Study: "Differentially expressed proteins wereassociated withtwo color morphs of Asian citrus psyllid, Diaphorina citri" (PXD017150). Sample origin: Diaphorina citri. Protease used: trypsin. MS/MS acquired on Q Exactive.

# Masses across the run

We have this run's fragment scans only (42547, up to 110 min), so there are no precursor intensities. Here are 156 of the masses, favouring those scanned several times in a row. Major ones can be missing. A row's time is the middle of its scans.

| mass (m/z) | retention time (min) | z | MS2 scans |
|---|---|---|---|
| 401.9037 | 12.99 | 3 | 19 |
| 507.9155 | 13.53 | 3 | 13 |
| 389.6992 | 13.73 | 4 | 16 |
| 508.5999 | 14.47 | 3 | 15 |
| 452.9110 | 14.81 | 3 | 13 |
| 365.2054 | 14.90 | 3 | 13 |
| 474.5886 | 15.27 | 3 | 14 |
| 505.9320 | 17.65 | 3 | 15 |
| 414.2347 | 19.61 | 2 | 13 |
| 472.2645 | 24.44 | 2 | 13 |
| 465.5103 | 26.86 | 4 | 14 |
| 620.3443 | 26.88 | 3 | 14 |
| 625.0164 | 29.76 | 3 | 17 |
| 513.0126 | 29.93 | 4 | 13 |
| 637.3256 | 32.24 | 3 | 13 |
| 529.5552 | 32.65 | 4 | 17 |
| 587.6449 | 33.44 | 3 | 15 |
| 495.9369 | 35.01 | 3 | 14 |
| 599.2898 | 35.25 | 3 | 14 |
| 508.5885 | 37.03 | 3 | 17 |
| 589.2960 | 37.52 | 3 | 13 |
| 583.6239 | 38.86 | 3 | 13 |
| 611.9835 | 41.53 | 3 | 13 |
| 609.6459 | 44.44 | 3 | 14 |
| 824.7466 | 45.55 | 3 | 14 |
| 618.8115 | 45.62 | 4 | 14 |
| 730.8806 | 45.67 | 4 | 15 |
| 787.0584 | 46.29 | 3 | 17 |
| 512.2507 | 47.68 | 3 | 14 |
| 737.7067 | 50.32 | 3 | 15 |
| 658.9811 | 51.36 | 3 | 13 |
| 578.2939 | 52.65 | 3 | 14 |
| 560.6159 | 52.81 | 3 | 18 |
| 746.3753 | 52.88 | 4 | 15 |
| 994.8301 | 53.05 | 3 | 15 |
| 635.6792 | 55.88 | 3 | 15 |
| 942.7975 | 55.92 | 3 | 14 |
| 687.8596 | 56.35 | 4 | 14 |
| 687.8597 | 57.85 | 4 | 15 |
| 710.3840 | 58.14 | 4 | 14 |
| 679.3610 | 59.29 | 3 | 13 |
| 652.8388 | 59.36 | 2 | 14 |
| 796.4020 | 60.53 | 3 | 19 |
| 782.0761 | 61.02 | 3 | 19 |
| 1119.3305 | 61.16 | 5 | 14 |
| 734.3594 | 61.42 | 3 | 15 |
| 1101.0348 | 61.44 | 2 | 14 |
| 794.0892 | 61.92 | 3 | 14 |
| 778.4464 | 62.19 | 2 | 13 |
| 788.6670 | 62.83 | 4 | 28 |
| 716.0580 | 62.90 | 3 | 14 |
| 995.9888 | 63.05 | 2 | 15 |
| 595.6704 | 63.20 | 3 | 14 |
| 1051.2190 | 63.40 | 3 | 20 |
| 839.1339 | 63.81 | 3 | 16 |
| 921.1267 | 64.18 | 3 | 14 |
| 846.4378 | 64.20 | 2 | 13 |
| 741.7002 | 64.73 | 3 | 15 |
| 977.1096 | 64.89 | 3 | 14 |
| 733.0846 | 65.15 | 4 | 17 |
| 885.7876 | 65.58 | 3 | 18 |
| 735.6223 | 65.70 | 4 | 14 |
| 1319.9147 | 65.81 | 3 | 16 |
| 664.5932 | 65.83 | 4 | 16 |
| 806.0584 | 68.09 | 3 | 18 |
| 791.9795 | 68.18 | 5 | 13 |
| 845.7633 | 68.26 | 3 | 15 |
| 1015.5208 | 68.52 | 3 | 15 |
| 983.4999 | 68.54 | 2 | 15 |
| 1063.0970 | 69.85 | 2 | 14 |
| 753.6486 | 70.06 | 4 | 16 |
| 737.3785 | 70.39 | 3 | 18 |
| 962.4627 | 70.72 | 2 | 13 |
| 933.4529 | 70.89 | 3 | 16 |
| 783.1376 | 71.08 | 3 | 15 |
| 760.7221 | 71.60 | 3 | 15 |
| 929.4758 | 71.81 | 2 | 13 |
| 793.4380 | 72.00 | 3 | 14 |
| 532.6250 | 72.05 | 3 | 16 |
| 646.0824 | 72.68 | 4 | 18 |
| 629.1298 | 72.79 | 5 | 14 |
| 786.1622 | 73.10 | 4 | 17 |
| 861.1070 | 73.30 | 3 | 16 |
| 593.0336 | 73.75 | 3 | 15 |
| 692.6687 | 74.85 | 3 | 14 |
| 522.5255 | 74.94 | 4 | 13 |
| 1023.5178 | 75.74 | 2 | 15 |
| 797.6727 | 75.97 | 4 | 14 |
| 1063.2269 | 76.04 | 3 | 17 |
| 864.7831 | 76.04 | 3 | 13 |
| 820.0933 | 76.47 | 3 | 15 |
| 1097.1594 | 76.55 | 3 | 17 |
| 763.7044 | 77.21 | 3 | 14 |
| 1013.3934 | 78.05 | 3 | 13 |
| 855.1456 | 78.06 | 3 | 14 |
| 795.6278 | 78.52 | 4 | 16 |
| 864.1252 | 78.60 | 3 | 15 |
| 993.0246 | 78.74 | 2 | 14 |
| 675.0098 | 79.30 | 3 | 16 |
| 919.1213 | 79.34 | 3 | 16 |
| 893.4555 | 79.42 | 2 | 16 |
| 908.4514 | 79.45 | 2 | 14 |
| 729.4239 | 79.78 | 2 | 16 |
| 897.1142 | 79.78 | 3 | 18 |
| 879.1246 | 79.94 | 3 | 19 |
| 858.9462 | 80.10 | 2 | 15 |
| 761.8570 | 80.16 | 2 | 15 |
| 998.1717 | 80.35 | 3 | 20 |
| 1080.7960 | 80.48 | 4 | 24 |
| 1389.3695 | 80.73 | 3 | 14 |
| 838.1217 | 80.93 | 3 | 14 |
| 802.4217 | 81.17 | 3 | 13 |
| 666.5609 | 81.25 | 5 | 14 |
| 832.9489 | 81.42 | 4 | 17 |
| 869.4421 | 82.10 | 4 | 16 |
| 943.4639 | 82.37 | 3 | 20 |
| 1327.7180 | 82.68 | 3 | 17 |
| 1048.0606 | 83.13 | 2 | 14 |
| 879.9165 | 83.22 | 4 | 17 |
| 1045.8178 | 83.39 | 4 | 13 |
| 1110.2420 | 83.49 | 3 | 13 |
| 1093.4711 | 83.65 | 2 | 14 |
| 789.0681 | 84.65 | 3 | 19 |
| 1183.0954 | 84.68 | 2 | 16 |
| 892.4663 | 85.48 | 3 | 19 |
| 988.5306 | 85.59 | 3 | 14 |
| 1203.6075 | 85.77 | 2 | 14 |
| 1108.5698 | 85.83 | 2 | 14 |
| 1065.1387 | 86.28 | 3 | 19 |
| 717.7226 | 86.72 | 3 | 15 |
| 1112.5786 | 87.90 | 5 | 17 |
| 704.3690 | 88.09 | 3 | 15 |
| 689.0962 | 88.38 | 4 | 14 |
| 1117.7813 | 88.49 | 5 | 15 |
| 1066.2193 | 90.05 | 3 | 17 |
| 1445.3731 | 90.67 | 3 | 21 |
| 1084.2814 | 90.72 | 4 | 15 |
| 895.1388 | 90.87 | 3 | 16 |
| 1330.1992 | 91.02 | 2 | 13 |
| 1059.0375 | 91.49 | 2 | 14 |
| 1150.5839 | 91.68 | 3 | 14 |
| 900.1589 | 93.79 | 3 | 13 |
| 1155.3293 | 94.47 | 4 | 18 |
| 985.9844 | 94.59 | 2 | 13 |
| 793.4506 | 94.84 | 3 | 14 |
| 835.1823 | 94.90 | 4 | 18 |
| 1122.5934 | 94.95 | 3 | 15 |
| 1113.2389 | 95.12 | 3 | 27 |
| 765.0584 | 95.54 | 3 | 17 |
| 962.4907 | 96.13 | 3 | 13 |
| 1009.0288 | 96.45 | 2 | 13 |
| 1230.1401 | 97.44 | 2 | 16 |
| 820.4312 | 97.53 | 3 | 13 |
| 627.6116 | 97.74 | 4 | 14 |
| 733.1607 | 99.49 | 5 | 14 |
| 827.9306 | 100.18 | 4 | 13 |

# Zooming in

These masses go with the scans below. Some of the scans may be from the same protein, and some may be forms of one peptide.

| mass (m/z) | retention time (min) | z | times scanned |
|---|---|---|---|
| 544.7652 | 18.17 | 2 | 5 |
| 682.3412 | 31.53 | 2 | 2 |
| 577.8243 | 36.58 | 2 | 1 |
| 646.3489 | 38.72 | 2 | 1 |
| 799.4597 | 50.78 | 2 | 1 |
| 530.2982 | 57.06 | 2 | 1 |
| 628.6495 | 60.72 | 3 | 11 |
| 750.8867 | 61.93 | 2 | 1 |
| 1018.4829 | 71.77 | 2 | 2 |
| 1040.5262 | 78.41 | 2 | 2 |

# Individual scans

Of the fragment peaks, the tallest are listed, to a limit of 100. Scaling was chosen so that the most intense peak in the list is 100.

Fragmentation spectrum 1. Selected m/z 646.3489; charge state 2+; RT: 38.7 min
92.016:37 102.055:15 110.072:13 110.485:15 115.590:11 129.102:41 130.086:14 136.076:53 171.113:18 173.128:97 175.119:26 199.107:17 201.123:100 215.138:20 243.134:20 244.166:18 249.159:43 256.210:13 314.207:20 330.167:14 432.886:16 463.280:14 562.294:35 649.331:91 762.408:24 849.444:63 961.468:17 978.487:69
Potential peptides:
- SLIESISSSNVR, very high
From: Uncharacterized protein LOC103517768 (LOC103517768, A0A1S4ELL7)
Peak labels: [(201.123, "b2"), (173.128, "a2"), (649.331, "y6"), (978.487, "y9"), (849.444, "y8"), (562.294, "y5"), (175.119, "y1"), (762.408, "y7"), (314.207, "b3"), (243.134, "int(IE)"), (215.138, "int(IE-CO)"), (102.055, "Imm-E"), (330.167, "int(IES)")]

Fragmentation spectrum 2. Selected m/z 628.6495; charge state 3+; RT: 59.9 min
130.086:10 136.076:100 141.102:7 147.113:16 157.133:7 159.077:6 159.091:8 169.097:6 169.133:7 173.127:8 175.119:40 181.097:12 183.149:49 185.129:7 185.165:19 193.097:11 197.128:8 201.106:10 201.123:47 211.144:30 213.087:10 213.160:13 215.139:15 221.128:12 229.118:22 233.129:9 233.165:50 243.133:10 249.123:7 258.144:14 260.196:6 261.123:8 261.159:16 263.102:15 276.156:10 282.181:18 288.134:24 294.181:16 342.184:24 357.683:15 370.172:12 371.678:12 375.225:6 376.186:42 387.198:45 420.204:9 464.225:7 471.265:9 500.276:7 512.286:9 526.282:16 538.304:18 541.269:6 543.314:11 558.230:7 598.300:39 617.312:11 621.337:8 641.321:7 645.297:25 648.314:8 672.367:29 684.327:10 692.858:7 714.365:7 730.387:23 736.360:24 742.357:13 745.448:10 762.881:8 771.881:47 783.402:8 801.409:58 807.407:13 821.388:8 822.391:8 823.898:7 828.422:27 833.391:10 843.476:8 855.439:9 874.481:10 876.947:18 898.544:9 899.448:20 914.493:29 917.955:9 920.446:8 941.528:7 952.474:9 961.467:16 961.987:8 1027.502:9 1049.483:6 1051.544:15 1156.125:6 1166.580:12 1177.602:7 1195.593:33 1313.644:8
Potential peptides:
- SLHSGYPLEPYTPFFK selected as M+1, very high
From: Uncharacterized protein LOC103517768 (LOC103517768, A0A1S4ELL7)
Peak labels: [(136.076, "Imm-Y"), (201.123, "b2"), (645.297, "b6"), (538.304, "y4"), (147.113, "y1"), (294.181, "y2"), (742.357, "b7"), (371.678, "b7++"), (221.128, "y3++"), (833.391, "y14-NH3++"), (130.086, "y1-NH3"), (855.439, "b8"), (621.337, "y5-H2O"), (173.127, "a2"), (464.225, "b5-H2O"), (541.269, "b10++")]

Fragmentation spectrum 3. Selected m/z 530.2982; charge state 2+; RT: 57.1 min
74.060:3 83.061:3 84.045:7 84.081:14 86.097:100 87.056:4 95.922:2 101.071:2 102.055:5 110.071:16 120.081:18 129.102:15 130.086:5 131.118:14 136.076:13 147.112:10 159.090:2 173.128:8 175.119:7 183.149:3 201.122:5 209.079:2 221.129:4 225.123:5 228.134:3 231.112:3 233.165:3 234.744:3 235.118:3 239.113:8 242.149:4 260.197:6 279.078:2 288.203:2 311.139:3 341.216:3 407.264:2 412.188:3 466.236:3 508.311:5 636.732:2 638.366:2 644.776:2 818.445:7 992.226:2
Potential peptides:
- IQFYTFLK, very high
From: Uncharacterized protein LOC103517768 (LOC103517768, A0A1S4ELL7)
Peak labels: [(86.097, "Imm-L/I"), (120.081, "Imm-F"), (129.102, "y1-H2O"), (84.081, "Imm-K-NH3"), (136.076, "Imm-Y"), (147.112, "y1"), (84.045, "Imm-Q-NH3"), (818.445, "y6"), (260.197, "y2"), (130.086, "y1-NH3"), (225.123, "b2-NH3"), (508.311, "y4"), (242.149, "b2"), (412.188, "int(FYT)"), (311.139, "int(FY)"), (74.060, "Imm-T"), (407.264, "y3"), (101.071, "Imm-Q")]

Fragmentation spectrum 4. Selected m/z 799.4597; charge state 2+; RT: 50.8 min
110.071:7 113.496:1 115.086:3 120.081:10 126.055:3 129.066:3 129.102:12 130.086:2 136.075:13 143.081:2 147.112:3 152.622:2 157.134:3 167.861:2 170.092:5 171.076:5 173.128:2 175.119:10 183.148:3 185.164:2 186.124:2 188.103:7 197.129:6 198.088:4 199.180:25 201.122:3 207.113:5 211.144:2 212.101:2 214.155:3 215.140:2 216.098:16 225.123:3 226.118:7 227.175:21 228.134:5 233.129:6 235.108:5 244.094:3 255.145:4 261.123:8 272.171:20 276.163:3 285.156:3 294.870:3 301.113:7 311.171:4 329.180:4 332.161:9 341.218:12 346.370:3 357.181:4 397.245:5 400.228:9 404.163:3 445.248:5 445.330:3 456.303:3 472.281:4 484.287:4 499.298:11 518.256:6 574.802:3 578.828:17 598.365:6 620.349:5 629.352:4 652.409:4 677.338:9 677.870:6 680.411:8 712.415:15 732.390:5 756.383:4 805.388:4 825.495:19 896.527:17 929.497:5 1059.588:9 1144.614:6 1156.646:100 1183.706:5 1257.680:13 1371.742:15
Potential peptides:
- ILNTPYALNVVQPR, very high
From: Uncharacterized protein LOC103517768 (LOC103517768, A0A1S4ELL7)
Peak labels: [(1156.646, "y10"), (199.180, "a2"), (227.175, "b2"), (272.171, "y2"), (825.495, "y7"), (578.828, "y10++"), (896.527, "y8"), (216.098, "int(NT)"), (712.415, "y6"), (1371.742, "y12"), (1257.680, "y11"), (136.075, "Imm-Y"), (341.218, "b3"), (499.298, "y4"), (175.119, "y1"), (332.161, "int(PYA)"), (1059.588, "y9"), (400.228, "y3"), (261.123, "int(PY)"), (226.118, "int(QP)"), (188.103, "int(NT-CO)"), (233.129, "int(PY-CO)"), (677.870, "y12-NH3++"), (598.365, "y5"), (445.248, "int(PYAL)"), (207.113, "int(YA-CO)"), (228.134, "int(LN)"), (620.349, "y11-H2O++"), (235.108, "int(YA)"), (198.088, "int(NT-H2O)"), (311.171, "int(LNT-H2O)"), (756.383, "b7-NH3"), (629.352, "y11++"), (329.180, "int(LNT)"), (255.145, "y2-NH3")]

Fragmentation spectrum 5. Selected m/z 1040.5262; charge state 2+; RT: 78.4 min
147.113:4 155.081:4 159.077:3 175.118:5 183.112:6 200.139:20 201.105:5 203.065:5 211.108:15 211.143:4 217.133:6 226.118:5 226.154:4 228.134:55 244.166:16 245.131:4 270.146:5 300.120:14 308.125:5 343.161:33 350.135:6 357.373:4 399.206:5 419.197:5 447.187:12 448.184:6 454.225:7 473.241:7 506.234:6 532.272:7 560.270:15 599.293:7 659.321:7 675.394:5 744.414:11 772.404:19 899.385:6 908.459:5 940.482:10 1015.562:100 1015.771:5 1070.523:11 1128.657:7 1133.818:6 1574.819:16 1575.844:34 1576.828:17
Potential peptides:
- NLDYPSDFIPPFGPYLPK, high
From: Uncharacterized protein LOC103517768 (LOC103517768, A0A1S4ELL7)
Peak labels: [(1015.562, "y9"), (228.134, "b2"), (343.161, "b3"), (200.139, "a2"), (1574.819, "y14"), (244.166, "y2"), (560.270, "int(PSDFI)"), (211.108, "b2-NH3"), (300.120, "int(PSD)"), (447.187, "int(PSDF)"), (659.321, "int(PPFGPY)"), (1128.657, "y10"), (473.241, "int(DFIP)"), (350.135, "int(SDF)"), (217.133, "int(PF-CO)"), (203.065, "int(SD)"), (399.206, "int(PPFG)"), (226.154, "y2-H2O"), (211.143, "int(IP)"), (147.113, "y1"), (245.131, "int(PF)"), (155.081, "int(GP)")]

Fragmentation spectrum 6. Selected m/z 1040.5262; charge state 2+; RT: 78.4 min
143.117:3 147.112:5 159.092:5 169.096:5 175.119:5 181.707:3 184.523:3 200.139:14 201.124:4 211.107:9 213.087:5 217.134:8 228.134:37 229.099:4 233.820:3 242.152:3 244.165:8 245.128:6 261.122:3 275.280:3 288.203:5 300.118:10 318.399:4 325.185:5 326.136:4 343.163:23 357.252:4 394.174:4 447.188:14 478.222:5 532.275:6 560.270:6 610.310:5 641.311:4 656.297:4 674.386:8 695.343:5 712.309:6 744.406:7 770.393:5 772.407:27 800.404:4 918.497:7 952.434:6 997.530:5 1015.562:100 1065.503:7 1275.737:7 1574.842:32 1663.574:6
The same precursor as scan 5 and at about the same time. Recurring here: scan 5's b2, b3, y1, y2, y9 and y14.
Potential peptides:
- NLDYPSDFIPPFGPYLPK, very high
From: Uncharacterized protein LOC103517768 (LOC103517768, A0A1S4ELL7)
Peak labels: [(1015.562, "y9"), (228.134, "b2"), (1574.842, "y14"), (343.163, "b3"), (200.139, "a2"), (447.188, "int(PSDF)"), (300.118, "int(PSD)"), (211.107, "b2-NH3"), (674.386, "y6"), (244.165, "y2"), (217.134, "int(PF-CO)"), (918.497, "y8"), (1275.737, "y11"), (1065.503, "b9"), (560.270, "int(PSDFI)"), (245.128, "int(PF)"), (147.112, "y1"), (326.136, "b3-NH3"), (357.252, "y3"), (261.122, "int(YP)")]

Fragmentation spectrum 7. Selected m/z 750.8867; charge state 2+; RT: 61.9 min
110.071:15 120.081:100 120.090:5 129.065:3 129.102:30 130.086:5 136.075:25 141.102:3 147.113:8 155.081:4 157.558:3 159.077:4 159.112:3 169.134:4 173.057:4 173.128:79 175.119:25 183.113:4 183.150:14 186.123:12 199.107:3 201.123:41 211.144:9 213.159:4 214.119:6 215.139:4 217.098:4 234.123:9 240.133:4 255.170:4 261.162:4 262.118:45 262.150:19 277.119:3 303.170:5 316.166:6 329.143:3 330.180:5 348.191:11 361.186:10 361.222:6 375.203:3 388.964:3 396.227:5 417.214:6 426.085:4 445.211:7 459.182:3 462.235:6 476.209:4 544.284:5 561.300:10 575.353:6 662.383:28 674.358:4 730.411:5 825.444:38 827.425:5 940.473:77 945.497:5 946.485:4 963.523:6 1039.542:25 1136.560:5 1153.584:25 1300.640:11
Potential peptides:
- SLFNVDYSTLVSR, very high
From: Uncharacterized protein LOC103517768 (LOC103517768, A0A1S4ELL7)
Peak labels: [(120.081, "Imm-F"), (173.128, "a2"), (940.473, "y8"), (262.118, "int(FN)"), (201.123, "b2"), (825.444, "y7"), (662.383, "y6"), (1153.584, "y10"), (136.075, "Imm-Y"), (1039.542, "y9"), (175.119, "y1"), (262.150, "y2"), (186.123, "int(NV-CO)"), (348.191, "b3"), (361.186, "int(FNV)"), (561.300, "b5"), (234.123, "int(FN-CO)"), (445.211, "b4-NH3"), (575.353, "y5"), (361.222, "y3"), (214.119, "int(NV)"), (462.235, "b4"), (330.180, "b3-H2O"), (1136.560, "y10-NH3"), (183.113, "b2-H2O"), (215.139, "int(TL)"), (213.159, "int(LV)"), (261.162, "int(LF)"), (375.203, "int(LFN)"), (329.143, "int(NVD)")]

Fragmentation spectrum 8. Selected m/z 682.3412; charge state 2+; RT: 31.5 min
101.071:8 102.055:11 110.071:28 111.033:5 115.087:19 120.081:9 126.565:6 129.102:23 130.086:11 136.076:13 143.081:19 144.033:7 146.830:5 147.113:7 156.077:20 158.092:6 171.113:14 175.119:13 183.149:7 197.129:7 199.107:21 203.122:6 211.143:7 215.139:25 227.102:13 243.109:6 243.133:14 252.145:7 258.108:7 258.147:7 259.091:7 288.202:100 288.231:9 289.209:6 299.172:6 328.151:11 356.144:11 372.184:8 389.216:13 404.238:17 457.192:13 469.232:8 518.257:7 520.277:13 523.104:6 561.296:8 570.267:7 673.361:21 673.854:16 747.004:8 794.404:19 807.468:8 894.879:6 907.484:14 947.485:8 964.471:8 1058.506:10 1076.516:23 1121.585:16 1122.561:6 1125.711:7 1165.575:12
Potential peptides:
- TPEELIYENQK, very high
From: Uncharacterized protein LOC103517768 (LOC103517768, A0A1S4ELL7)
Peak labels: [(129.102, "y1-H2O"), (199.107, "b2"), (794.404, "y6"), (171.113, "a2"), (907.484, "y7"), (457.192, "b4"), (136.076, "Imm-Y"), (389.216, "y3"), (1165.575, "y9"), (130.086, "y1-NH3"), (356.144, "int(PEE)"), (328.151, "b3"), (102.055, "Imm-E"), (101.071, "Imm-Q"), (469.232, "int(PEEL)"), (372.184, "y3-NH3"), (518.257, "y4"), (258.147, "y2-NH3"), (147.113, "y1")]

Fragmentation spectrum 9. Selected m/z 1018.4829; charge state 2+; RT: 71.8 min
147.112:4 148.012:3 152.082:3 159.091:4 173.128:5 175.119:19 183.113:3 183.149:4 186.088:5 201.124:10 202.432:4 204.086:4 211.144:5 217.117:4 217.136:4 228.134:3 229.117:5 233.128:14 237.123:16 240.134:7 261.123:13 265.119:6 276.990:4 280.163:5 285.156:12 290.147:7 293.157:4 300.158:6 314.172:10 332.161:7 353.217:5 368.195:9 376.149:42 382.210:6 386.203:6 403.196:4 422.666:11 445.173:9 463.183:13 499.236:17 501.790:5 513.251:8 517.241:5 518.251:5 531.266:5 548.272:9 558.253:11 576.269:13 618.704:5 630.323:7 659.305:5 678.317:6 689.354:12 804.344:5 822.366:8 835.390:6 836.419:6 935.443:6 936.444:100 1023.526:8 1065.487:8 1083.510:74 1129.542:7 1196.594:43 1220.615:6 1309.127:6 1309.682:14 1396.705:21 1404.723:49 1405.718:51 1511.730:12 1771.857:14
Potential peptides:
- TYPYDSLLFPYASVEDR, very high
From: Uncharacterized protein LOC103517768 (LOC103517768, A0A1S4ELL7)
Peak labels: [(936.444, "y8"), (1083.510, "y9"), (1196.594, "y10"), (376.149, "int(PYD)"), (1396.705, "y12"), (175.119, "y1"), (237.123, "a2"), (233.128, "int(YP-CO)"), (1309.682, "y11"), (1771.857, "y15"), (261.123, "int(YP)"), (576.269, "int(PYDSL)"), (463.183, "int(PYDS)"), (689.354, "int(PYDSLL)"), (1511.730, "y13"), (201.124, "int(SL)"), (1065.487, "y9-H2O"), (822.366, "b7-H2O"), (332.161, "int(PYA)"), (290.147, "y2"), (935.443, "b8-H2O"), (265.119, "b2"), (518.251, "y4"), (173.128, "int(SL-CO)"), (659.305, "y6-NH3"), (229.117, "int(VE)"), (183.113, "int(SL-H2O)")]
Looks chimeric with: NAVTMLPGGGIGPELMSYVK/2 at m/z 1017.52, with y1 147.112, b2 186.088, b3 285.156, b4 386.203, b5 517.241, y14 1404.723

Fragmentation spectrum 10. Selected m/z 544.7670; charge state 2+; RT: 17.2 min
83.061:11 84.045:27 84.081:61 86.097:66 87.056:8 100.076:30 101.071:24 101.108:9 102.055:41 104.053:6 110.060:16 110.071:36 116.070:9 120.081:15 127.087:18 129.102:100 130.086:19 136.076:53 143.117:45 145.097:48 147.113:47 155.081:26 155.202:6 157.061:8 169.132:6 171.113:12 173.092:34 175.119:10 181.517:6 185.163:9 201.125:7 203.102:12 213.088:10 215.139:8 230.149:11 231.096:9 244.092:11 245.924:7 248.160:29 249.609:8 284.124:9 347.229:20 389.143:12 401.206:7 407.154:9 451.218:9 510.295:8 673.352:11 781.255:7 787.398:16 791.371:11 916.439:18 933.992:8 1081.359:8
Potential peptides:
- ATENYYVTK, very high
From: Uncharacterized protein LOC103517768 (LOC103517768, A0A1S4ELL7)
Peak labels: [(129.102, "y1-H2O"), (84.081, "Imm-K-NH3"), (136.076, "Imm-Y"), (145.097, "a2"), (147.113, "y1"), (102.055, "Imm-E"), (173.092, "b2"), (248.160, "y2"), (84.045, "Imm-E-H2O"), (155.081, "b2-H2O"), (347.229, "y3"), (130.086, "y1-NH3"), (916.439, "y7"), (787.398, "y6"), (389.143, "int(ENY-H2O)"), (230.149, "y2-H2O"), (673.352, "y5"), (101.108, "Imm-K"), (407.154, "int(ENY)"), (284.124, "b3-H2O"), (87.056, "Imm-N"), (510.295, "y4")]

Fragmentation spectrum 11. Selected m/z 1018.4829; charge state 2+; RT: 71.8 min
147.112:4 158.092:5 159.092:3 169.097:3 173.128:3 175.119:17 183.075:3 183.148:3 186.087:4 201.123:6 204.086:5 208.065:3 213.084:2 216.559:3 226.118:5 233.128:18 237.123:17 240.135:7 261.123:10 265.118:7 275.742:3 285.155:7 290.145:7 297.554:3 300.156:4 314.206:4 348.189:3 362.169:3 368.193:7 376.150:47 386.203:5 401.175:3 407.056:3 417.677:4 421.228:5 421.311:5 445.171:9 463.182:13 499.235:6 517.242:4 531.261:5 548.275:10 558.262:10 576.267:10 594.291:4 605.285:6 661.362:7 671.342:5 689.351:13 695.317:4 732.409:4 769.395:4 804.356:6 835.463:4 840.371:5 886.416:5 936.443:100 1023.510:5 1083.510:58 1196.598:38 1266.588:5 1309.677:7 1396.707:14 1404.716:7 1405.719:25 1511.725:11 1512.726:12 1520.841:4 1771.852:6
The same precursor as scan 9 and at about the same time. The peaks in common include that scan's y2, y8, y9, y10, y11, y12, y13 and y15.
Potential peptides:
- TYPYDSLLFPYASVEDR, very high
From: Uncharacterized protein LOC103517768 (LOC103517768, A0A1S4ELL7)
Peak labels: [(936.443, "y8"), (1083.510, "y9"), (376.150, "int(PYD)"), (1196.598, "y10"), (233.128, "int(YP-CO)"), (175.119, "y1"), (237.123, "a2"), (1396.707, "y12"), (689.351, "int(PYDSLL)"), (463.182, "int(PYDS)"), (1512.726, "y13 isotope"), (1511.725, "y13"), (261.123, "int(YP)"), (576.267, "int(PYDSL)"), (290.145, "y2"), (265.118, "b2"), (1309.677, "y11"), (1771.852, "y15"), (605.285, "y5"), (201.123, "int(SL)"), (158.092, "y1-NH3"), (886.416, "y15++"), (840.371, "b7"), (314.206, "int(SLL)"), (173.128, "int(SL-CO)"), (362.169, "b3"), (401.175, "y3-H2O")]
Looks chimeric with: NAVTMLPGGGIGPELMSYVK/2 at m/z 1017.52, with y1 147.112, b2 186.087, b3 285.155, b4 386.203, b5 517.242, y9 1023.510, y14 1404.716

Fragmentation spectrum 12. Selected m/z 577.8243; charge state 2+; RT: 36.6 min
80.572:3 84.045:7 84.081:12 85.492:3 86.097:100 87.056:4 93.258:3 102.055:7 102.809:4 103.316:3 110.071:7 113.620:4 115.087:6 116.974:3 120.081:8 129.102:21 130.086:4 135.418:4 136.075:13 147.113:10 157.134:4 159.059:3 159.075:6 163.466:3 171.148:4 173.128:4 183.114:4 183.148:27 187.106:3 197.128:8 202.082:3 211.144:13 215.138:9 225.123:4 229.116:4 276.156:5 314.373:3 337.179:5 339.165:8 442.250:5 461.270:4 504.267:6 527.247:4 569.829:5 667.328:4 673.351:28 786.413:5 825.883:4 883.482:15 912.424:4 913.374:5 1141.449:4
Potential peptides:
- TGLPLPDTNVK, very high
From: Uncharacterized protein LOC103517768 (LOC103517768, A0A1S4ELL7)
Peak labels: [(86.097, "Imm-L/I"), (673.351, "y6"), (183.148, "int(LP-CO)"), (129.102, "y1-H2O"), (883.482, "y8"), (211.144, "int(LP)"), (84.081, "Imm-K-NH3"), (147.113, "y1"), (159.075, "b2"), (337.179, "y6++"), (442.250, "y8++"), (87.056, "Imm-N"), (461.270, "y4"), (130.086, "y1-NH3"), (527.247, "int(PDTNV)")]

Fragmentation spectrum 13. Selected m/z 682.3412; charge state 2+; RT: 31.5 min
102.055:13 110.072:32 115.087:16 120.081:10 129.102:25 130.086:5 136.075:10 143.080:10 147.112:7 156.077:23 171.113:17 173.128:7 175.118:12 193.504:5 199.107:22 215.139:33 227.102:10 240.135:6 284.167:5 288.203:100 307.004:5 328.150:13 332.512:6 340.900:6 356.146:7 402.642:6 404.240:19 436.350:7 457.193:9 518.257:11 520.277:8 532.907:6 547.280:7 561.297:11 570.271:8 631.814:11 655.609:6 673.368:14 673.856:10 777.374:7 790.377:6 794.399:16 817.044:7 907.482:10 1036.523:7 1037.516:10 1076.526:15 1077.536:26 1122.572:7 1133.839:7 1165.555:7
The same precursor as scan 8 and at about the same time. The peaks in common include scan 8's b2, b3, b4, y1, y4, y6, y7 and y9.
Potential peptides:
- TPEELIYENQK, very high
From: Uncharacterized protein LOC103517768 (LOC103517768, A0A1S4ELL7)
Peak labels: [(129.102, "y1-H2O"), (199.107, "b2"), (171.113, "a2"), (794.399, "y6"), (328.150, "b3"), (102.055, "Imm-E"), (518.257, "y4"), (631.814, "y10++"), (136.075, "Imm-Y"), (907.482, "y7"), (457.193, "b4"), (570.271, "b5"), (1165.555, "y9"), (1036.523, "y8"), (777.374, "y6-NH3"), (147.112, "y1"), (356.146, "int(PEE)"), (130.086, "y1-NH3")]

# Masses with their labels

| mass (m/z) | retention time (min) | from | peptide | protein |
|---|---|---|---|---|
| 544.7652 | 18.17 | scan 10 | ATENYYVTK | Uncharacterized protein LOC103517768 (A0A1S4ELL7) |
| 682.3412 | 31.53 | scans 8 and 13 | TPEELIYENQK | Uncharacterized protein LOC103517768 (A0A1S4ELL7) |
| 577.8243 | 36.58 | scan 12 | TGLPLPDTNVK | Uncharacterized protein LOC103517768 (A0A1S4ELL7) |
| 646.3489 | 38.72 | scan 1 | SLIESISSSNVR | Uncharacterized protein LOC103517768 (A0A1S4ELL7) |
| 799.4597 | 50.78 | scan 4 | ILNTPYALNVVQPR | Uncharacterized protein LOC103517768 (A0A1S4ELL7) |
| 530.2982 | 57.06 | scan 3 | IQFYTFLK | Uncharacterized protein LOC103517768 (A0A1S4ELL7) |
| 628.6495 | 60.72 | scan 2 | SLHSGYPLEPYTPFFK selected as M+1 | Uncharacterized protein LOC103517768 (A0A1S4ELL7) |
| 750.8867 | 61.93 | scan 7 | SLFNVDYSTLVSR | Uncharacterized protein LOC103517768 (A0A1S4ELL7) |
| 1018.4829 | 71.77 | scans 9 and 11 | TYPYDSLLFPYASVEDR | Uncharacterized protein LOC103517768 (A0A1S4ELL7) |
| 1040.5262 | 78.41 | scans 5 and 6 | NLDYPSDFIPPFGPYLPK | Uncharacterized protein LOC103517768 (A0A1S4ELL7) |

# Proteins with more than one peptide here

- Scans 1, 2, 3, 4, 5, 6, 7, 8, 9, 10, 11, 12 and 13: 10 peptides of Uncharacterized protein LOC103517768 (LOC103517768, A0A1S4ELL7). These scans cover residues 29-37, 140-150, 182-193, 1097-1109, 1320-1330, 1477-1484, 1507-1520, 1728-1743, 1823-1840 and 1859-1875 of its 2243 residues.